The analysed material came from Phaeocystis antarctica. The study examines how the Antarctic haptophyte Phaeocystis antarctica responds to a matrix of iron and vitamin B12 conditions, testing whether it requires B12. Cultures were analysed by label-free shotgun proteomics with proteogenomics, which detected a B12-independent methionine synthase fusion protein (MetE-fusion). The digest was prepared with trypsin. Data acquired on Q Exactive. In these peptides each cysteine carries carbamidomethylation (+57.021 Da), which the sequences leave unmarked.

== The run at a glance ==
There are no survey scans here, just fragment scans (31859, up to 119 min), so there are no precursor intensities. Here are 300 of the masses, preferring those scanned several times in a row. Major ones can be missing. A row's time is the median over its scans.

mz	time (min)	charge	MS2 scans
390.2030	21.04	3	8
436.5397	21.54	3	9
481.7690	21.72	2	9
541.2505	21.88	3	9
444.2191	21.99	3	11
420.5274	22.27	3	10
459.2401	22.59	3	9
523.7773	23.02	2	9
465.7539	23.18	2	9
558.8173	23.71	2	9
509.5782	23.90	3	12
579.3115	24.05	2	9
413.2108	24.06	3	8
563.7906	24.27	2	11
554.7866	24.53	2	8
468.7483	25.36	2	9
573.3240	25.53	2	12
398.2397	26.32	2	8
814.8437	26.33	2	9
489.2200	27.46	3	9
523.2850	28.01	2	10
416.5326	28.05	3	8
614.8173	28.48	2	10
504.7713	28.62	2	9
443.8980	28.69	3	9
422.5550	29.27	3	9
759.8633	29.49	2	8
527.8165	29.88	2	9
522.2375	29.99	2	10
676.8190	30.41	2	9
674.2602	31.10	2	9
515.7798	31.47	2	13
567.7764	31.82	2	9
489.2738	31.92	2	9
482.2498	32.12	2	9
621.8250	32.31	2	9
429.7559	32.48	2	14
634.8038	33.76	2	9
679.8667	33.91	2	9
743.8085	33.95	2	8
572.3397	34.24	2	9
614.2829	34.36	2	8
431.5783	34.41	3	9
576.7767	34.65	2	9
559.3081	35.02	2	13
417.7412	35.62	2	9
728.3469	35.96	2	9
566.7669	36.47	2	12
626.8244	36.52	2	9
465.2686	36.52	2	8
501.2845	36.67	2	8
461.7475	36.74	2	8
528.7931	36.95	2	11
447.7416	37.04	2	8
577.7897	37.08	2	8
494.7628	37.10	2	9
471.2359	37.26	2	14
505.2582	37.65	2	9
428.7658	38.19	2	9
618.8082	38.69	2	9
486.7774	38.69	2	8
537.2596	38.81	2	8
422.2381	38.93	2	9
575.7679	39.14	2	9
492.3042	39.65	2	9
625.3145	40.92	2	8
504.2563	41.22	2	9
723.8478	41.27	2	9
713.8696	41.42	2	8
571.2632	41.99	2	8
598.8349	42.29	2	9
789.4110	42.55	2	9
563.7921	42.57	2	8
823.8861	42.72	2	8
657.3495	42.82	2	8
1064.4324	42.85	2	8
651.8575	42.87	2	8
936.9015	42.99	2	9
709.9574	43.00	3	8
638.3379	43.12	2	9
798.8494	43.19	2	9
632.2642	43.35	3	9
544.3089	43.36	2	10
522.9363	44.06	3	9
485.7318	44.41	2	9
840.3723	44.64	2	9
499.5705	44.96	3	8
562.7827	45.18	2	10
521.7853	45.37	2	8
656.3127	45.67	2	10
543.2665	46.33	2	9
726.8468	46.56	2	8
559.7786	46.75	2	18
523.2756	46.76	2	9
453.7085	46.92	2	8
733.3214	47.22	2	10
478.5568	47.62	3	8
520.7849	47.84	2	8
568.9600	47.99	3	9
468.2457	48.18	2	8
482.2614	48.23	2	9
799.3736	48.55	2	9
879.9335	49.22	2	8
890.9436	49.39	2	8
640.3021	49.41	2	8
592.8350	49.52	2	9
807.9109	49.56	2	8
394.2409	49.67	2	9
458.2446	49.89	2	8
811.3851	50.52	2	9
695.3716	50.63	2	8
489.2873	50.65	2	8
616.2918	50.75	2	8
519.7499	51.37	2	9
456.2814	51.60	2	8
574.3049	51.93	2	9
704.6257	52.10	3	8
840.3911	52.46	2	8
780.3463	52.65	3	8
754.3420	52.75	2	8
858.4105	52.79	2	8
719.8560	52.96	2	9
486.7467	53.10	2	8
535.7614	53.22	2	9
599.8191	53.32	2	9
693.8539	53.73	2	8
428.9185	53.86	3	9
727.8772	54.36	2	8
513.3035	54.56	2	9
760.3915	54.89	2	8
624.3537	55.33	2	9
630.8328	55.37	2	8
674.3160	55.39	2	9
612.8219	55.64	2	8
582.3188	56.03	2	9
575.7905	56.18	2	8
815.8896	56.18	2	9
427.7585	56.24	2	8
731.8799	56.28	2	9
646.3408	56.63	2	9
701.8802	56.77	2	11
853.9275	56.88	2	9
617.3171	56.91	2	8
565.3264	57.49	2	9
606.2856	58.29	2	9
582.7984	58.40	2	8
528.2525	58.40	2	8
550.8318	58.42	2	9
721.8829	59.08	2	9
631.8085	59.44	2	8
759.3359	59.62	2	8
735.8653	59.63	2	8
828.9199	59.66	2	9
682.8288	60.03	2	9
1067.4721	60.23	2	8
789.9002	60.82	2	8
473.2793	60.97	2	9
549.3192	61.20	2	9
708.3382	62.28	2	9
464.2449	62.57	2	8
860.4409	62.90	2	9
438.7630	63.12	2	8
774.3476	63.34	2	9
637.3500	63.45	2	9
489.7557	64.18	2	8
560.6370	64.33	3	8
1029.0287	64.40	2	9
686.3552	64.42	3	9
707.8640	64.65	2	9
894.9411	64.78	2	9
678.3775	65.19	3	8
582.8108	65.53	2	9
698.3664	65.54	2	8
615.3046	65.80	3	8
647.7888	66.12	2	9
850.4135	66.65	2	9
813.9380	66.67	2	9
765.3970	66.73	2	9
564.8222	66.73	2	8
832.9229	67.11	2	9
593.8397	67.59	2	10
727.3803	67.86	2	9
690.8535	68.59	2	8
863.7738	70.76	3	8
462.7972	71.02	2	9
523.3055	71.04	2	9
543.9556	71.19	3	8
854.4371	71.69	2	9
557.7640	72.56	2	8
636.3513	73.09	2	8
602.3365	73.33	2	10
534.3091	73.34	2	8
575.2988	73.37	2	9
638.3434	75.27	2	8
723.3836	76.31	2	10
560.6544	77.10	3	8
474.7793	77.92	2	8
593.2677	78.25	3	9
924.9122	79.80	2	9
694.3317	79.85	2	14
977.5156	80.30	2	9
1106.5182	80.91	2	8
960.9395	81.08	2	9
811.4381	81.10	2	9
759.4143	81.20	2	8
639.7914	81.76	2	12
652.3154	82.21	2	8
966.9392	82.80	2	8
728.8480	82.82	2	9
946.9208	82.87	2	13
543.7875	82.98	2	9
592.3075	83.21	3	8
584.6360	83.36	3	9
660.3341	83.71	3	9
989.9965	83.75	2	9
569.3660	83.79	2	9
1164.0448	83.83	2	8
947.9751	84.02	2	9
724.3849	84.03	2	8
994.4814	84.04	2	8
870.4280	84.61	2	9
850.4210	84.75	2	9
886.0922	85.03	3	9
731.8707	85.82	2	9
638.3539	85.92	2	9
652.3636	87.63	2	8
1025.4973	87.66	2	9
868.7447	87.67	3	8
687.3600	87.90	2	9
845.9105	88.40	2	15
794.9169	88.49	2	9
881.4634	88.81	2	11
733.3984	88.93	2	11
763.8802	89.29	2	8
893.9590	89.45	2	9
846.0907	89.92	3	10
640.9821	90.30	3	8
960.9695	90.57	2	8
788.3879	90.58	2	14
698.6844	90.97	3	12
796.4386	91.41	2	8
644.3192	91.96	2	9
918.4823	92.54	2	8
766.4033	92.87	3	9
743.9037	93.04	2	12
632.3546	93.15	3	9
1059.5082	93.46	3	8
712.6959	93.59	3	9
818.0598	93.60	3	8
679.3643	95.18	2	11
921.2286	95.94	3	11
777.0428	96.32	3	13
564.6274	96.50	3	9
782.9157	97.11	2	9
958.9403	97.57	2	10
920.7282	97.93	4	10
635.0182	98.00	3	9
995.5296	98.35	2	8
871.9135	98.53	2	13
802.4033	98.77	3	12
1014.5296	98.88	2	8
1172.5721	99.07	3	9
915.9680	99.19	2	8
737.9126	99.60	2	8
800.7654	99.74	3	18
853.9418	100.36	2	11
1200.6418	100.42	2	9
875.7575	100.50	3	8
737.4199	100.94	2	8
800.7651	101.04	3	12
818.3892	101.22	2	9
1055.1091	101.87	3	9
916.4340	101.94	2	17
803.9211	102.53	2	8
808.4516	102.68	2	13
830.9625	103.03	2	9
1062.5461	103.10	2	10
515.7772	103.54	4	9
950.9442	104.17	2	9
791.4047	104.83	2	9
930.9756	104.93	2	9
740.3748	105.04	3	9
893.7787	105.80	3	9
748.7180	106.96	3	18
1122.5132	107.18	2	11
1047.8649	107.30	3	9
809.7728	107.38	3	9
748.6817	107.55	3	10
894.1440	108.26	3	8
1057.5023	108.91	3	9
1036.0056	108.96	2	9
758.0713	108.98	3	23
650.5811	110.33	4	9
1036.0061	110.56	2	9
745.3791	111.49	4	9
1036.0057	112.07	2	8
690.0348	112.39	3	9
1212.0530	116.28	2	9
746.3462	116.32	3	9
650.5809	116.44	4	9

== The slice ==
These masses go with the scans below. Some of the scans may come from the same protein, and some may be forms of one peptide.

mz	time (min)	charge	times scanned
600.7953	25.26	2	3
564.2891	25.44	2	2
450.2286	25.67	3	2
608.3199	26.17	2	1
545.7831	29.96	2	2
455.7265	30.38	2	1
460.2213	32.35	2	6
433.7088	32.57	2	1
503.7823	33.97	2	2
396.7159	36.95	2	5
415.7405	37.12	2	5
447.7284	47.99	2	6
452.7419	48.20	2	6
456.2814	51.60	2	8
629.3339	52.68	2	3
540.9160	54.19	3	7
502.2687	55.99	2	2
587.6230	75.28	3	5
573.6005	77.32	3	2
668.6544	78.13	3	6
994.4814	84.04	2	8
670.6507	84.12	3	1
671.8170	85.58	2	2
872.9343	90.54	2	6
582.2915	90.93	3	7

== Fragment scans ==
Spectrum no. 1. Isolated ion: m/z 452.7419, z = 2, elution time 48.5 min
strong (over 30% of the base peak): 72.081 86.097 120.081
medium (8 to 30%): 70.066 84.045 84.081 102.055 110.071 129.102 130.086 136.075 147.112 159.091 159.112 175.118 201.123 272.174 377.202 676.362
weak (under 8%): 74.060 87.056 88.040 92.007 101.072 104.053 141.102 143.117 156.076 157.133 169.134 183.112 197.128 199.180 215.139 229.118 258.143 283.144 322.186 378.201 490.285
Best match: VEWLTEK (99%)
From: RNA helicase (PANT1444_LOCUS18692, A0A6T7TRS1)
Ion assignments: imm. V at 72.08, imm. T at 74.06, imm. E-18 at 84.05, imm. K-17 at 84.08, imm. L/I at 86.10, imm. E at 102.06, y1-18 at 129.10, y1-17 at 130.09, y1 at 147.11, imm. W at 159.09, internal LT-18 at 197.13, a2 at 201.12, internal LT at 215.14, b2 at 229.12, y2-18 at 258.14, y3 at 377.20, y4 at 490.29, y5 at 676.36

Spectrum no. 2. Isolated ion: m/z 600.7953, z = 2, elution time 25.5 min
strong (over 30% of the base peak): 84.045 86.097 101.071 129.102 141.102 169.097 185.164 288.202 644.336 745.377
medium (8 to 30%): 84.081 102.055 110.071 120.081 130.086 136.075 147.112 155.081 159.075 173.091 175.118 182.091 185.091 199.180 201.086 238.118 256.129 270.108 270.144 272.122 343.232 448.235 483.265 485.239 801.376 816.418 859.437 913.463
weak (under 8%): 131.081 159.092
Best match: EASPATPSGDLR (99%)
From: Myosin motor domain-containing protein (PANT1444_LOCUS8416, A0A7S0HLT6)
Ion assignments: imm. E-18 at 84.05, imm. L/I at 86.10, a1 at 102.06, internal AS-28 at 131.08, internal PA-28 at 141.10, internal AS at 159.08, internal PA at 169.10, a2 at 173.09, y1 at 175.12, internal SP at 185.09, b2 at 201.09, internal ASP-18 at 238.12, internal ASP at 256.13, b3-18 at 270.11, internal PAT at 270.14, y2 at 288.20, y9-18^2 at 448.24, y6 at 644.34, y7 at 745.38, y8 at 816.42, y9 at 913.46

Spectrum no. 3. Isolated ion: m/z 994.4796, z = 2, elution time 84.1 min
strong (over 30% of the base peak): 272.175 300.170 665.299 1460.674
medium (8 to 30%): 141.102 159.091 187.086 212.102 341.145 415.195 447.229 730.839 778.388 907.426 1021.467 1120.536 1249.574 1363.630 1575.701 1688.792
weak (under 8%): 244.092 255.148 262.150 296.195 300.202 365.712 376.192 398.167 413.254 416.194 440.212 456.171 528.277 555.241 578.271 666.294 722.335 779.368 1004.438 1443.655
Best match: IWLDPNEVNEISMANSR (99%)
From: Ribosomal protein L19 (PANT1444_LOCUS13713, A0A7S0HT99)
Ion assignments: imm. W at 159.09, internal PN at 212.10, internal NE at 244.09, y2 at 262.15, a2 at 272.18, b2 at 300.17, internal PNE at 341.15, y3 at 376.19, b3 at 413.25, internal WLD at 415.20, internal LDPN at 440.21, y4 at 447.23, internal DPNE at 456.17, b4 at 528.28, y5 at 578.27, y6 at 665.30, y13^2 at 730.84, y7 at 778.39, y8 at 907.43, y9-17 at 1004.44, y9 at 1021.47, y10 at 1120.54, y11 at 1249.57, y12 at 1363.63, y13-17 at 1443.66, y13 at 1460.67, y14 at 1575.70, y15 at 1688.79

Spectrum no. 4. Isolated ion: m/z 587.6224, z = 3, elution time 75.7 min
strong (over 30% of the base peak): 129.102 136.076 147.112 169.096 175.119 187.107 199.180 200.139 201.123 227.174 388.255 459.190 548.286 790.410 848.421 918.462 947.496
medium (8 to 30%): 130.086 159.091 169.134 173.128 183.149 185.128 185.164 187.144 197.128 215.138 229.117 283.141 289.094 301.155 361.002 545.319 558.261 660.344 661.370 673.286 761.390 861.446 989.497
Best match: VDPVM(+15.99)DVAGAELCGALK (98%)
From: Glycerol-3-phosphate dehydrogenase [NAD(+)] (PANT1444_LOCUS14174, A0A7S0EYM2)
Ion assignments: y1-18 at 129.10, y1-17 at 130.09, y1 at 147.11, a2 at 187.11, internal CGA at 289.09, y4 at 388.26, internal DPVM(+15.99) at 459.19, y5 at 548.29, b5 at 558.26, y6 at 661.37, b6 at 673.29, y7 at 790.41, y8 at 861.45, y9 at 918.46, y10 at 989.50

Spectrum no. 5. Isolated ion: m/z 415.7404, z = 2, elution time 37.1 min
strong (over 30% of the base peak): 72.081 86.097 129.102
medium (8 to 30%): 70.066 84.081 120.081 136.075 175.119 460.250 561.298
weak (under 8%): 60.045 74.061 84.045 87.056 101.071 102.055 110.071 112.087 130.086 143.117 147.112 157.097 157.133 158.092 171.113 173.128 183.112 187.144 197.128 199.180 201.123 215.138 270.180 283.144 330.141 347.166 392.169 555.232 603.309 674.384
Best match: GVITLGDR (99%)
From: Large ribosomal subunit protein uL2m (rpl2, G9FI66)
Ion assignments: imm. V at 72.08, imm. T at 74.06, imm. L/I at 86.10, imm. R-17 at 112.09, a2 at 129.10, internal LG-28 at 143.12, b2 at 157.10, y1-17 at 158.09, internal LG at 171.11, y1 at 175.12, internal IT-28 at 187.14, internal IT-18 at 197.13, internal IT at 215.14, b3 at 270.18, y3-17 at 330.14, y3 at 347.17, y4 at 460.25, y5 at 561.30, y6 at 674.38

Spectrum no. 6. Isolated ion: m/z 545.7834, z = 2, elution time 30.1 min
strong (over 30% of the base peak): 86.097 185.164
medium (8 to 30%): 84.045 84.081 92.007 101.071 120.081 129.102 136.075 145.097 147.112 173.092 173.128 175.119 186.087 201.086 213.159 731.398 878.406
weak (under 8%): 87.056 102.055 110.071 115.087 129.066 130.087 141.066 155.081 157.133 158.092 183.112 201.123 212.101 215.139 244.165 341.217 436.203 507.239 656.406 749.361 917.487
Best match: VLEEIASSDK (99%)
From: Peptidase S9 prolyl oligopeptidase catalytic domain-containing protein (PANT1444_LOCUS16747, A0A7S0HU05)
Ion assignments: imm. E-18 at 84.05, imm. K-17 at 84.08, imm. L/I at 86.10, imm. E at 102.06, y1-18 at 129.10, y1-17 at 130.09, y1 at 147.11, a2 at 185.16, b2 at 213.16, y4 at 436.20, y5 at 507.24, y7 at 749.36, y8 at 878.41

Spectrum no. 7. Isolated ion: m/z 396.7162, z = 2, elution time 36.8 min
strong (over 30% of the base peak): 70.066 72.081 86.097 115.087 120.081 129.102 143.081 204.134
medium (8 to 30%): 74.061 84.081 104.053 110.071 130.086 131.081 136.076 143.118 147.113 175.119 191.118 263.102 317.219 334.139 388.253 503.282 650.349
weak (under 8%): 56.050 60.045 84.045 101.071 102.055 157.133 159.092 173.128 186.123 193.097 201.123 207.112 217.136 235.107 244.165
Best match: AAFDALGK (99%)
From: Small ribosomal subunit protein uS5 (PANT1444_LOCUS16169, A0A7S0F1S5)
Ion assignments: imm. K-17 at 84.08, imm. L/I at 86.10, a2 at 115.09, imm. F at 120.08, y1-18 at 129.10, y1-17 at 130.09, b2 at 143.08, y1 at 147.11, y2-18 at 186.12, y2 at 204.13, internal FD-28 at 235.11, internal FD at 263.10, y3 at 317.22, internal AFD at 334.14, y4 at 388.25, y5 at 503.28, y6 at 650.35

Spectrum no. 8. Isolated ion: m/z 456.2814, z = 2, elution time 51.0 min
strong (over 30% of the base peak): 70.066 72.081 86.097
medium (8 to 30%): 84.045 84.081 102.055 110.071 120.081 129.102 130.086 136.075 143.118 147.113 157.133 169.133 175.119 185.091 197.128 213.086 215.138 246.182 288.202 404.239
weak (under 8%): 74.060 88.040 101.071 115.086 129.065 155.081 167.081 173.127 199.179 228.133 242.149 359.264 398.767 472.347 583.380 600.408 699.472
Best match: DPVQILVK (99%)
From: RNA helicase (PANT1444_LOCUS18692, A0A6T7TRS1)
Ion assignments: imm. P at 70.07, imm. V at 72.08, imm. Q-17 at 84.05, imm. K-17 at 84.08, imm. L/I at 86.10, a1 at 88.04, imm. Q at 101.07, y1-18 at 129.10, y1-17 at 130.09, y1 at 147.11, internal PV-28 at 169.13, a2 at 185.09, internal PV at 197.13, b2 at 213.09, internal VQ at 228.13, internal QI at 242.15, y2 at 246.18, y3 at 359.26, y7^2 at 398.77, y4 at 472.35, y5-17 at 583.38, y5 at 600.41, y6 at 699.47

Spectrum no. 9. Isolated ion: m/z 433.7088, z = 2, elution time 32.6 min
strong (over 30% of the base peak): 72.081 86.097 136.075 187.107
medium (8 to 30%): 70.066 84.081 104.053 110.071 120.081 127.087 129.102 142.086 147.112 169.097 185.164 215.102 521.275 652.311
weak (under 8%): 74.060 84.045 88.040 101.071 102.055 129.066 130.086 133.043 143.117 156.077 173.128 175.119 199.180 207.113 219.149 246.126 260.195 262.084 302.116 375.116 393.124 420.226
Best match: DVMTCIK (99%)
From: Glycerol-3-phosphate dehydrogenase [NAD(+)] (PANT1444_LOCUS14174, A0A7S0EYM2)
Ion assignments: imm. V at 72.08, imm. T at 74.06, imm. K-17 at 84.08, imm. L/I at 86.10, a1 at 88.04, imm. M at 104.05, y1-18 at 129.10, y1-17 at 130.09, imm. C(cam) at 133.04, y1 at 147.11, a2 at 187.11, b2 at 215.10, y2 at 260.20, internal TC at 262.08, internal MTC-18 at 375.12, internal MTC at 393.12, y3 at 420.23, y4 at 521.28, y5 at 652.31

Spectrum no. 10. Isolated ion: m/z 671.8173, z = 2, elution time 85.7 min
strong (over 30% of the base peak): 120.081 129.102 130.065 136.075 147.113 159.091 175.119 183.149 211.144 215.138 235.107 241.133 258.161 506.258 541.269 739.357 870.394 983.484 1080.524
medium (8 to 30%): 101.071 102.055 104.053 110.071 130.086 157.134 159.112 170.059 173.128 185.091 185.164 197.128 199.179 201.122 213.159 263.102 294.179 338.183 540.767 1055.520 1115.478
Best match: DFPLMCQIYR (99%)
From: Glycerol-3-phosphate dehydrogenase [NAD(+)] (PANT1444_LOCUS14174, A0A7S0EYM2)
Ion assignments: imm. Q at 101.07, imm. M at 104.05, imm. F at 120.08, imm. Y at 136.08, y1 at 175.12, internal PL-28 at 183.15, internal PL at 211.14, a2 at 235.11, b2 at 263.10, y2 at 338.18, y8^2 at 540.77, y8^2+i at 541.27, y5 at 739.36, y6 at 870.39, y7 at 983.48, y8 at 1080.52

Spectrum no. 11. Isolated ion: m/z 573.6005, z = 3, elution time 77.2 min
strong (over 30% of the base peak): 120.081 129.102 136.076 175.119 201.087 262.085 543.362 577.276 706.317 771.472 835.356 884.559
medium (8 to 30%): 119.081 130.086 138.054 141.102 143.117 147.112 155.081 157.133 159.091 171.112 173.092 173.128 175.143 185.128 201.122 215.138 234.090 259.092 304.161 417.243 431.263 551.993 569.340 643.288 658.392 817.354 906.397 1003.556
Best match: VAEEALEAAEECLER (99%)
From: EF-hand domain-containing protein (PANT1444_LOCUS5091, A0A7S0E816)
Ion assignments: a2 at 143.12, b2 at 171.11, y1 at 175.12, y2 at 304.16, y3 at 417.24, y4 at 577.28, y5 at 706.32, y6-18 at 817.35, y6 at 835.36, y7 at 906.40

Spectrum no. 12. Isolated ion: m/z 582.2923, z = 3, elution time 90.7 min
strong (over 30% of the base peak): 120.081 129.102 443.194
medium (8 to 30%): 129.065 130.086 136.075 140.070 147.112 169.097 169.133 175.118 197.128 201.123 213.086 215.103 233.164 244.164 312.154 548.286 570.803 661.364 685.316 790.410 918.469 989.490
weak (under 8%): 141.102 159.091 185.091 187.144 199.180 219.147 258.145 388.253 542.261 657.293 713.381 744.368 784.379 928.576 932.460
Compared with scan 4, the neutral mass is about 15.99 Da lighter. The peaks in common include scan 4's y1, y4, y5, y6, y7, y9 and y10. Moved by the same mass: scan 4's b5 to 542.26, b6 to 657.29.
Best match: VDPVMDVAGAELCGALK (99%)
From: Glycerol-3-phosphate dehydrogenase [NAD(+)] (PANT1444_LOCUS14174, A0A7S0EYM2)
Ion assignments: y1-18 at 129.10, y1-17 at 130.09, y1 at 147.11, b2 at 215.10, b3 at 312.15, y4 at 388.25, internal DPVM at 443.19, b5 at 542.26, y5 at 548.29, b6 at 657.29, y6 at 661.36, y7 at 790.41, y9 at 918.47, y10 at 989.49

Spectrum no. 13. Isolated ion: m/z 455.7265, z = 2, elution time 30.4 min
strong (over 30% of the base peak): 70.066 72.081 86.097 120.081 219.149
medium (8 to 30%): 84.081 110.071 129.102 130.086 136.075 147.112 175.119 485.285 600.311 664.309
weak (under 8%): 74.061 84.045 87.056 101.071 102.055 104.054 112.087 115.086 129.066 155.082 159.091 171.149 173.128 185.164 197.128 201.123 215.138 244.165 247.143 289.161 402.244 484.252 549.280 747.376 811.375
Best match: VFDM(+15.99)INR (99%)
From: RNA helicase (PANT1444_LOCUS18692, A0A6T7TRS1)
Ion assignments: imm. V at 72.08, imm. L/I at 86.10, imm. N at 87.06, imm. M at 104.05, imm. R-17 at 112.09, imm. F at 120.08, y1 at 175.12, a2 at 219.15, b2 at 247.14, y2 at 289.16, y3 at 402.24, y4-64 at 485.29, y4 at 549.28, y5-64 at 600.31, y5 at 664.31, y6-64 at 747.38, y6 at 811.38

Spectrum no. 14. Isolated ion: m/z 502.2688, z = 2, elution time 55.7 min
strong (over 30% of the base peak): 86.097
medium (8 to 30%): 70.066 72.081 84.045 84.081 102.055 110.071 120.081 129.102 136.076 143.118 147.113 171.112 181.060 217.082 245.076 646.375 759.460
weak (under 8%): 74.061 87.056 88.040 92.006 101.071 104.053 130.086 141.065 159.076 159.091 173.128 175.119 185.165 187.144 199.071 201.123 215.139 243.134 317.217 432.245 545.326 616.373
Best match: DELTLDGIK (99%)
From: RNA helicase (PANT1444_LOCUS18692, A0A6T7TRS1)
Ion assignments: imm. T at 74.06, imm. E-18 at 84.05, imm. K-17 at 84.08, imm. L/I at 86.10, a1 at 88.04, imm. E at 102.06, y1-18 at 129.10, y1-17 at 130.09, internal GI-28 at 143.12, y1 at 147.11, internal GI at 171.11, internal LT-28 at 187.14, internal LT at 215.14, a2 at 217.08, internal EL at 243.13, b2 at 245.08, y3 at 317.22, y4 at 432.25, y5 at 545.33, y6 at 646.38, y7 at 759.46

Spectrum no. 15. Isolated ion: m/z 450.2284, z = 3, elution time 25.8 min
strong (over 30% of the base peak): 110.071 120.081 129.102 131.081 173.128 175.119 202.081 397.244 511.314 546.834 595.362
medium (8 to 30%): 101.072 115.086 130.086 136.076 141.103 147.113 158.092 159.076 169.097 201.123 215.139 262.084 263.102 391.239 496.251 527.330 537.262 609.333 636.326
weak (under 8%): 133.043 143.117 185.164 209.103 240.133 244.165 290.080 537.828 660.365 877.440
Best match: TVSNATDDLEKR (90%)
From: Myosin motor domain-containing protein (PANT1444_LOCUS8416, A0A7S0HLT6)
Ion assignments: y1-17 at 158.09, a2 at 173.13, y1 at 175.12, b2 at 201.12, y4-18 at 527.33, y5 at 660.37

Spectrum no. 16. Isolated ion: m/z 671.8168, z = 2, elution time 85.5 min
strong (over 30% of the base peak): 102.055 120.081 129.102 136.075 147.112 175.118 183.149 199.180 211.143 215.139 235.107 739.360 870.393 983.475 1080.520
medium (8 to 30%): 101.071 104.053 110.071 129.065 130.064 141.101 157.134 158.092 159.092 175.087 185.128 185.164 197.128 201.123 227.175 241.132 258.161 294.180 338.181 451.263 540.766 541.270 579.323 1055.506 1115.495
The same precursor as scan 10 and at about the same time. Shared peaks include scan 10's y1, y2, y5, y6, y7, y8 and y8^2.
Best match: DFPLMCQIYR (99%)
From: Glycerol-3-phosphate dehydrogenase [NAD(+)] (PANT1444_LOCUS14174, A0A7S0EYM2)
Ion assignments: imm. Q at 101.07, imm. M at 104.05, imm. F at 120.08, imm. Y at 136.08, y1-17 at 158.09, y1 at 175.12, internal PL-28 at 183.15, internal PL at 211.14, a2 at 235.11, y2 at 338.18, y3 at 451.26, y8^2 at 540.77, y4 at 579.32, y5 at 739.36, y6 at 870.39, y7 at 983.48, y8 at 1080.52

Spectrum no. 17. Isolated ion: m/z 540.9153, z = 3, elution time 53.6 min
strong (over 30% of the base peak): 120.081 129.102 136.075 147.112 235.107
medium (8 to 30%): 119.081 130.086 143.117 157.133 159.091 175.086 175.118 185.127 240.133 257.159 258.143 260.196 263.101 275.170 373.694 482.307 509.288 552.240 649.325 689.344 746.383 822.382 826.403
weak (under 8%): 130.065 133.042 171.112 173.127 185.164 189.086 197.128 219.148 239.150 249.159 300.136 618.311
Best match: DFTCSAIHADLDQK (90%)
From: RNA helicase (PANT1444_LOCUS18692, A0A6T7TRS1)
Ion assignments: imm. F at 120.08, y1-18 at 129.10, y1-17 at 130.09, imm. C(cam) at 133.04, y1 at 147.11, internal AI-28 at 157.13, internal AI at 185.13, a2 at 235.11, y2-18 at 257.16, y2-17 at 258.14, b2 at 263.10, y2 at 275.17, y5 at 618.31, y6 at 689.34, y7 at 826.40

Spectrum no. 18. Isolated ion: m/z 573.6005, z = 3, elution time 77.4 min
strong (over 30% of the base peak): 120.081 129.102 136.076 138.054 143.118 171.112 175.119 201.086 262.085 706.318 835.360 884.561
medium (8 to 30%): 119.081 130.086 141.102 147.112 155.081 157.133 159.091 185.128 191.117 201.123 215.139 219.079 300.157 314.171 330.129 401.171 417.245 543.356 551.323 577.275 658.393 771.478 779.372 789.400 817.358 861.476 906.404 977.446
The same precursor as scan 11 and at about the same time. Shared peaks include that scan's b2, y1, y3, y4, y5, y6 and y7.
Best match: VAEEALEAAEECLER (99%)
From: EF-hand domain-containing protein (PANT1444_LOCUS5091, A0A7S0E816)
Ion assignments: a2 at 143.12, b2 at 171.11, y1 at 175.12, b3 at 300.16, internal EAL at 314.17, internal AEE at 330.13, y3 at 417.25, y4 at 577.28, y5 at 706.32, y6-18 at 817.36, y6 at 835.36, y7 at 906.40

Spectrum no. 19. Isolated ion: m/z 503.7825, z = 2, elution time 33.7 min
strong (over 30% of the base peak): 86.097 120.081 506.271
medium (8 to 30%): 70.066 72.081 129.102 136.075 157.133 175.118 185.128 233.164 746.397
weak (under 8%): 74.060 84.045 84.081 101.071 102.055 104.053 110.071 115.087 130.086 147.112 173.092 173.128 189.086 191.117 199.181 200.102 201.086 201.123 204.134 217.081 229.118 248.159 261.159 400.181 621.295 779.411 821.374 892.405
Best match: no reliable match

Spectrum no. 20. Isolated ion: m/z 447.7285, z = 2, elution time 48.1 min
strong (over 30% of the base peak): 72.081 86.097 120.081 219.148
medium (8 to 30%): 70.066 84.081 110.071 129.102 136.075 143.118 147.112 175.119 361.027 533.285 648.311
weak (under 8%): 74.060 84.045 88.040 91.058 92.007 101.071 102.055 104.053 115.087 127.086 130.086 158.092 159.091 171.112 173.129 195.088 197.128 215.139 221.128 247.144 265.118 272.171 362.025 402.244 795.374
Compared with scan 13, the neutral mass is about 16.00 Da lighter. Recurring here: scan 13's b2, y1 and y3. Moved by the same mass: that scan's y4 to 533.29, y5 to 648.31, y6 to 795.37.
Best match: VFDMINR (99%)
From: RNA helicase (PANT1444_LOCUS18692, A0A6T7TRS1)
Ion assignments: imm. V at 72.08, imm. L/I at 86.10, imm. D at 88.04, imm. M at 104.05, imm. F at 120.08, y1-17 at 158.09, y1 at 175.12, a2 at 219.15, b2 at 247.14, y3 at 402.24, y4 at 533.29, y5 at 648.31, y6 at 795.37

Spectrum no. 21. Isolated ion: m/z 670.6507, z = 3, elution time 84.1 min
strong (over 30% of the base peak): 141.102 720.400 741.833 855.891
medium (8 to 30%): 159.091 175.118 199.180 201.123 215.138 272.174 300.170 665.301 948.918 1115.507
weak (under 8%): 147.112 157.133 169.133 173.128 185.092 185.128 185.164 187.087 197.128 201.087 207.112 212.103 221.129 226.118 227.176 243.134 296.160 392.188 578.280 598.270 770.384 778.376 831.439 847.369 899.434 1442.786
Best match: IWLDPNEVNEISMANSR and a sodium ion in place of a proton (+21.982 Da), position not fixed by the fragments (40%)
From: Ribosomal protein L19 (PANT1444_LOCUS13713, A0A7S0HT99), if the peptide is right
Ion assignments: imm. W at 159.09, internal IS-28 at 173.13, y1 at 175.12, internal IS at 201.12, internal PN at 212.10, internal EI-28 at 215.14, internal EI at 243.13, a2 at 272.17, b2 at 300.17, y5 at 578.28, y6 at 665.30, y13^2 at 741.83, y7 at 778.38, y15-17^2 at 847.37, y15^2 at 855.89, y16^2 at 948.92

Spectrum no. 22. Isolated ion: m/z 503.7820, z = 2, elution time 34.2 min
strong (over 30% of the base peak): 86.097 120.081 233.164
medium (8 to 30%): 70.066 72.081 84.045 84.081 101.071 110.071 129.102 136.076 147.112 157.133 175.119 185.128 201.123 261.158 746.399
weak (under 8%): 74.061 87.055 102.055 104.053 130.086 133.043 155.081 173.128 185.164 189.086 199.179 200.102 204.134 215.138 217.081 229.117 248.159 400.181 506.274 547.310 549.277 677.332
Best match: FLAQEAVTK (55%)
From: Chlorophyll a-b binding protein, chloroplastic (PANT1444_LOCUS19710, A0A7S0NEM4), if the peptide is right
Ion assignments: imm. V at 72.08, imm. T at 74.06, imm. E-18 at 84.05, imm. K-17 at 84.08, imm. L/I at 86.10, imm. Q at 101.07, imm. E at 102.06, imm. F at 120.08, y1-18 at 129.10, y1-17 at 130.09, y1 at 147.11, internal LA-28 at 157.13, internal LA at 185.13, internal AQ at 200.10, y4-17^2 at 201.12, a2 at 233.16, y2 at 248.16, b2 at 261.16, internal AQEA at 400.18, y5 at 547.31, y7 at 746.40

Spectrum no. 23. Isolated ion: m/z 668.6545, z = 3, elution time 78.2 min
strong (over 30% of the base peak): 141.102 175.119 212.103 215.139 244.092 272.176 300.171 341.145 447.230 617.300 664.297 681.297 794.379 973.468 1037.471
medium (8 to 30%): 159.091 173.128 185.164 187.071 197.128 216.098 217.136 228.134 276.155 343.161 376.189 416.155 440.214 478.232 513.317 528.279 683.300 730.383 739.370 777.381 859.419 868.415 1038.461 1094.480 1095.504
Relative to scan 3, the neutral mass is about 16.00 Da heavier. The peaks in common include that scan's b2, b4, y3 and y4. Moved by the same mass: scan 3's y6 to 681.30, y7 to 794.38, y9 to 1037.47.
Best match: IWLDPNEVNEISM(+15.99)ANSR (99%)
From: Ribosomal protein L19 (PANT1444_LOCUS13713, A0A7S0HT99)
Ion assignments: imm. W at 159.09, y1 at 175.12, a2 at 272.18, b2 at 300.17, internal PNE at 341.15, internal NEV at 343.16, y3 at 376.19, internal LDPN at 440.21, y4 at 447.23, b4 at 528.28, y6-64 at 617.30, y6 at 681.30, internal PNEVNE at 683.30, y7-64 at 730.38, b6 at 739.37, y7 at 794.38, y8-64 at 859.42, b7 at 868.42, y9-64 at 973.47, y9 at 1037.47

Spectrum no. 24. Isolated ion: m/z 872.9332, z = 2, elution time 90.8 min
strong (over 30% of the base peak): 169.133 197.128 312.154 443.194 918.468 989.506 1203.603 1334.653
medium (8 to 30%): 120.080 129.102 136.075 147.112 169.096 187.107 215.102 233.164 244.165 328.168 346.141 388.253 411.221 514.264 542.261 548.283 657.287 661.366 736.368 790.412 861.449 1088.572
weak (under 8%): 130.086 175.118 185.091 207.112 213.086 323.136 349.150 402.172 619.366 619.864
Same neutral mass as scan 12, in a different charge state and at about the same time. The peaks in common include scan 12's b6, y1, y4, y5, y6, y7, y9 and y10.
Best match: VDPVMDVAGAELCGALK (99%)
From: Glycerol-3-phosphate dehydrogenase [NAD(+)] (PANT1444_LOCUS14174, A0A7S0EYM2)
Ion assignments: y1-18 at 129.10, y1-17 at 130.09, y1 at 147.11, internal PV-28 at 169.13, internal DP-28 at 185.09, a2 at 187.11, internal PV at 197.13, internal DP at 213.09, b2 at 215.10, b3 at 312.15, internal PVM at 328.17, internal VMD at 346.14, y4 at 388.25, b4 at 411.22, internal DPVM at 443.19, a5 at 514.26, b5 at 542.26, y5 at 548.28, b6 at 657.29, y6 at 661.37, y7 at 790.41, y8 at 861.45, y9 at 918.47, y10 at 989.51, y11 at 1088.57, y12 at 1203.60, y13 at 1334.65

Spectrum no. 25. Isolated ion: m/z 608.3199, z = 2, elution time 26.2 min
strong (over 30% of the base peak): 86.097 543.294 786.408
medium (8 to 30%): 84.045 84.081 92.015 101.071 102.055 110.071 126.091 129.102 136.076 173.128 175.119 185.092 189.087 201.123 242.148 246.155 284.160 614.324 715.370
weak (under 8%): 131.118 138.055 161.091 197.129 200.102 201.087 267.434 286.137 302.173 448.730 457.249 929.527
Best match: TSLQATAPAEAR (99%)
From: AP-4 complex subunit epsilon-1 C-terminal domain-containing protein (PANT1444_LOCUS18198, A0A7S0HYH6)
Ion assignments: imm. E-18 at 84.05, imm. L/I at 86.10, imm. Q at 101.07, imm. E at 102.06, a2 at 161.09, internal SL-28 at 173.13, y1 at 175.12, b2 at 189.09, internal QA at 200.10, internal AE at 201.09, internal SL at 201.12, internal LQ at 242.15, y2 at 246.16, b3-18 at 284.16, b3 at 302.17, y9-18^2 at 448.73, y5 at 543.29, y6 at 614.32, y7 at 715.37, y8 at 786.41

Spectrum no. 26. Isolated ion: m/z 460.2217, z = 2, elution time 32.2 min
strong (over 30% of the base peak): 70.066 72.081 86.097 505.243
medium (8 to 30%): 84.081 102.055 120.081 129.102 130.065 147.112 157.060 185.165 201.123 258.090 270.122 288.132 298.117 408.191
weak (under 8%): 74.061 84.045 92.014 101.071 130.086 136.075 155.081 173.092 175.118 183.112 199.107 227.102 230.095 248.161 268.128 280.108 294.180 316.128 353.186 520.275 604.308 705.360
Best match: EWVPCTK (99%)
From: Small ribosomal subunit protein uS5 (PANT1444_LOCUS16169, A0A7S0F1S5)
Ion assignments: imm. P at 70.07, imm. V at 72.08, imm. T at 74.06, imm. E-18 at 84.05, imm. K-17 at 84.08, a1 at 102.06, y1-18 at 129.10, y1-17 at 130.09, y1 at 147.11, internal PC-28 at 230.10, y2 at 248.16, internal PC at 258.09, a2 at 288.13, b2-18 at 298.12, b2 at 316.13, y3 at 408.19, y4 at 505.24, y5 at 604.31

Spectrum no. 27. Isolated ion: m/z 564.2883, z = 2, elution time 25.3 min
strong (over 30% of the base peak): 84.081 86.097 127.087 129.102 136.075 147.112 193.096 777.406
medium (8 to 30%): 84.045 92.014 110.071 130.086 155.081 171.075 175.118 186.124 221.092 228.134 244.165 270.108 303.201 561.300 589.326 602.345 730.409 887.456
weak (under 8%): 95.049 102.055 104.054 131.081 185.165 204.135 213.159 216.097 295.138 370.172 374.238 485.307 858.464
Best match: GPDGAGAAVEGVK (99%)
From: Eukaryotic translation initiation factor 2A (PANT1444_LOCUS16556, A0A7S0F6W5)
Ion assignments: imm. E-18 at 84.05, imm. K-17 at 84.08, imm. E at 102.06, a2 at 127.09, y1-18 at 129.10, y1-17 at 130.09, y1 at 147.11, b2 at 155.08, b3 at 270.11, y3 at 303.20, y6 at 602.35, y8 at 730.41, y10 at 858.46

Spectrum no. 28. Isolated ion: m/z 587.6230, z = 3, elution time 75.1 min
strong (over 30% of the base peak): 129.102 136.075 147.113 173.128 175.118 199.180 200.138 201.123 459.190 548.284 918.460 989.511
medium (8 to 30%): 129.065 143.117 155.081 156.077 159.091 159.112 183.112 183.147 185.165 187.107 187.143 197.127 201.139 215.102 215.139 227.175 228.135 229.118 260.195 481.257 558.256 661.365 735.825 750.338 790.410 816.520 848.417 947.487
Same precursor as scan 4. The peaks in common include scan 4's b5, y1, y5, y6, y7, y9 and y10.
Best match: VDPVM(+15.99)DVAGAELCGALK (99%)
From: Glycerol-3-phosphate dehydrogenase [NAD(+)] (PANT1444_LOCUS14174, A0A7S0EYM2)
Ion assignments: y1-18 at 129.10, y1 at 147.11, a2 at 187.11, b2 at 215.10, internal VAG at 228.14, y2 at 260.20, internal DPVM(+15.99) at 459.19, y5 at 548.28, b5 at 558.26, y6 at 661.37, y7 at 790.41, y9 at 918.46, y10 at 989.51

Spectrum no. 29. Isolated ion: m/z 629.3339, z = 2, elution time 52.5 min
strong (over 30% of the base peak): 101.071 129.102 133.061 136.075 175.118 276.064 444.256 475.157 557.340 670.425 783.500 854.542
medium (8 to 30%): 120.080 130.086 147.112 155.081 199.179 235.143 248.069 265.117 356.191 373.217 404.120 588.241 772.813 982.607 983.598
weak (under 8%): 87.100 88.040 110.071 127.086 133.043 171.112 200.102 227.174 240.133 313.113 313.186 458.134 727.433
Best match: DCQALILAPTR (99%)
From: RNA helicase (PANT1444_LOCUS18692, A0A6T7TRS1)
Ion assignments: a1 at 88.04, imm. Q at 101.07, imm. C(cam) at 133.04, y1 at 175.12, internal LI-28 at 199.18, internal QA at 200.10, internal LI at 227.17, a2 at 248.07, b2 at 276.06, internal QAL at 313.19, y3-17 at 356.19, y3 at 373.22, b3 at 404.12, y4 at 444.26, b4-17 at 458.13, b4 at 475.16, y5 at 557.34, b5 at 588.24, y6 at 670.43, y7 at 783.50, y8 at 854.54, y9 at 982.61

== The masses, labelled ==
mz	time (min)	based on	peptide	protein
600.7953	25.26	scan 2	EASPATPSGDLR	Myosin motor domain-containing protein (A0A7S0HLT6)
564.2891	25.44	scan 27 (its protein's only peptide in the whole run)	GPDGAGAAVEGVK	Eukaryotic translation initiation factor 2A (A0A7S0F6W5) (rests on one peptide)
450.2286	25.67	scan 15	TVSNATDDLEKR	Myosin motor domain-containing protein (A0A7S0HLT6)
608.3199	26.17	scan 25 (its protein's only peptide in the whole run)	TSLQATAPAEAR	AP-4 complex subunit epsilon-1 C-terminal domain-containing protein (A0A7S0HYH6) (rests on one peptide)
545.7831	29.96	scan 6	VLEEIASSDK	Peptidase S9 prolyl oligopeptidase catalytic domain-containing protein (A0A7S0HU05)
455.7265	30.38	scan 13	VFDM(+15.99)INR	RNA helicase (A0A6T7TRS1)
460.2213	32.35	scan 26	EWVPCTK	Small ribosomal subunit protein uS5 (A0A7S0F1S5)
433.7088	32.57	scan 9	DVMTCIK	Glycerol-3-phosphate dehydrogenase [NAD(+)] (A0A7S0EYM2)
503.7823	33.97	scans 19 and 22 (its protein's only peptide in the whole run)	FLAQEAVTK (uncertain)	Chlorophyll a-b binding protein, chloroplastic (A0A7S0NEM4), if the peptide is right (rests on one peptide)
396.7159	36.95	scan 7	AAFDALGK	Small ribosomal subunit protein uS5 (A0A7S0F1S5)
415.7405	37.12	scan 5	GVITLGDR	rpl2
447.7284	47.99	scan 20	VFDMINR	RNA helicase (A0A6T7TRS1)
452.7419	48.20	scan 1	VEWLTEK	RNA helicase (A0A6T7TRS1)
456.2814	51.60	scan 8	DPVQILVK	RNA helicase (A0A6T7TRS1)
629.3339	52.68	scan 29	DCQALILAPTR	RNA helicase (A0A6T7TRS1)
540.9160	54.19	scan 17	DFTCSAIHADLDQK	RNA helicase (A0A6T7TRS1)
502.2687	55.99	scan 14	DELTLDGIK	RNA helicase (A0A6T7TRS1)
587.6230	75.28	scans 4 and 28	VDPVM(+15.99)DVAGAELCGALK	Glycerol-3-phosphate dehydrogenase [NAD(+)] (A0A7S0EYM2)
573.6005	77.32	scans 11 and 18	VAEEALEAAEECLER	EF-hand domain-containing protein (A0A7S0E816)
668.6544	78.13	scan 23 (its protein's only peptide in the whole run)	IWLDPNEVNEISM(+15.99)ANSR	Ribosomal protein L19 (A0A7S0HT99) (rests on one peptide)
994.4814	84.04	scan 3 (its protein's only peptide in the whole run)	IWLDPNEVNEISMANSR	Ribosomal protein L19 (A0A7S0HT99) (rests on one peptide)
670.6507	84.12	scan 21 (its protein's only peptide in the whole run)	IWLDPNEVNEISMANSR with a sodium ion in place of a proton (+21.982 Da); the site is not settled (only a guess)	Ribosomal protein L19 (A0A7S0HT99), if the peptide is right (rests on one peptide)
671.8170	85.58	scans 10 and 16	DFPLMCQIYR	Glycerol-3-phosphate dehydrogenase [NAD(+)] (A0A7S0EYM2)
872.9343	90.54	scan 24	VDPVMDVAGAELCGALK	Glycerol-3-phosphate dehydrogenase [NAD(+)] (A0A7S0EYM2)
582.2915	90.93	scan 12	VDPVMDVAGAELCGALK	Glycerol-3-phosphate dehydrogenase [NAD(+)] (A0A7S0EYM2)

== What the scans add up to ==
- Scans 1, 8, 13, 14, 17, 20 and 29: 6 peptides of RNA helicase (PANT1444_LOCUS18692, A0A6T7TRS1). These scans cover residues 90-100, 151-157, 219-226, 228-236, 274-280 and 285-298 of its 395 residues.
- Scans 2 and 15: 2 peptides of Myosin motor domain-containing protein (PANT1444_LOCUS8416, A0A7S0HLT6). These scans cover residues 113-124 and 1051-1062 of its 1358 residues.
- Scans 4, 9, 10, 12, 16, 24 and 28: 3 peptides of Glycerol-3-phosphate dehydrogenase [NAD(+)] (PANT1444_LOCUS14174, A0A7S0EYM2). These scans cover residues 221-237, 342-348 and 355-364 of its 380 residues.
- Scans 7 and 26: 2 peptides of Small ribosomal subunit protein uS5 (PANT1444_LOCUS16169, A0A7S0F1S5). These scans cover residues 37-43 and 217-224 of its 269 residues.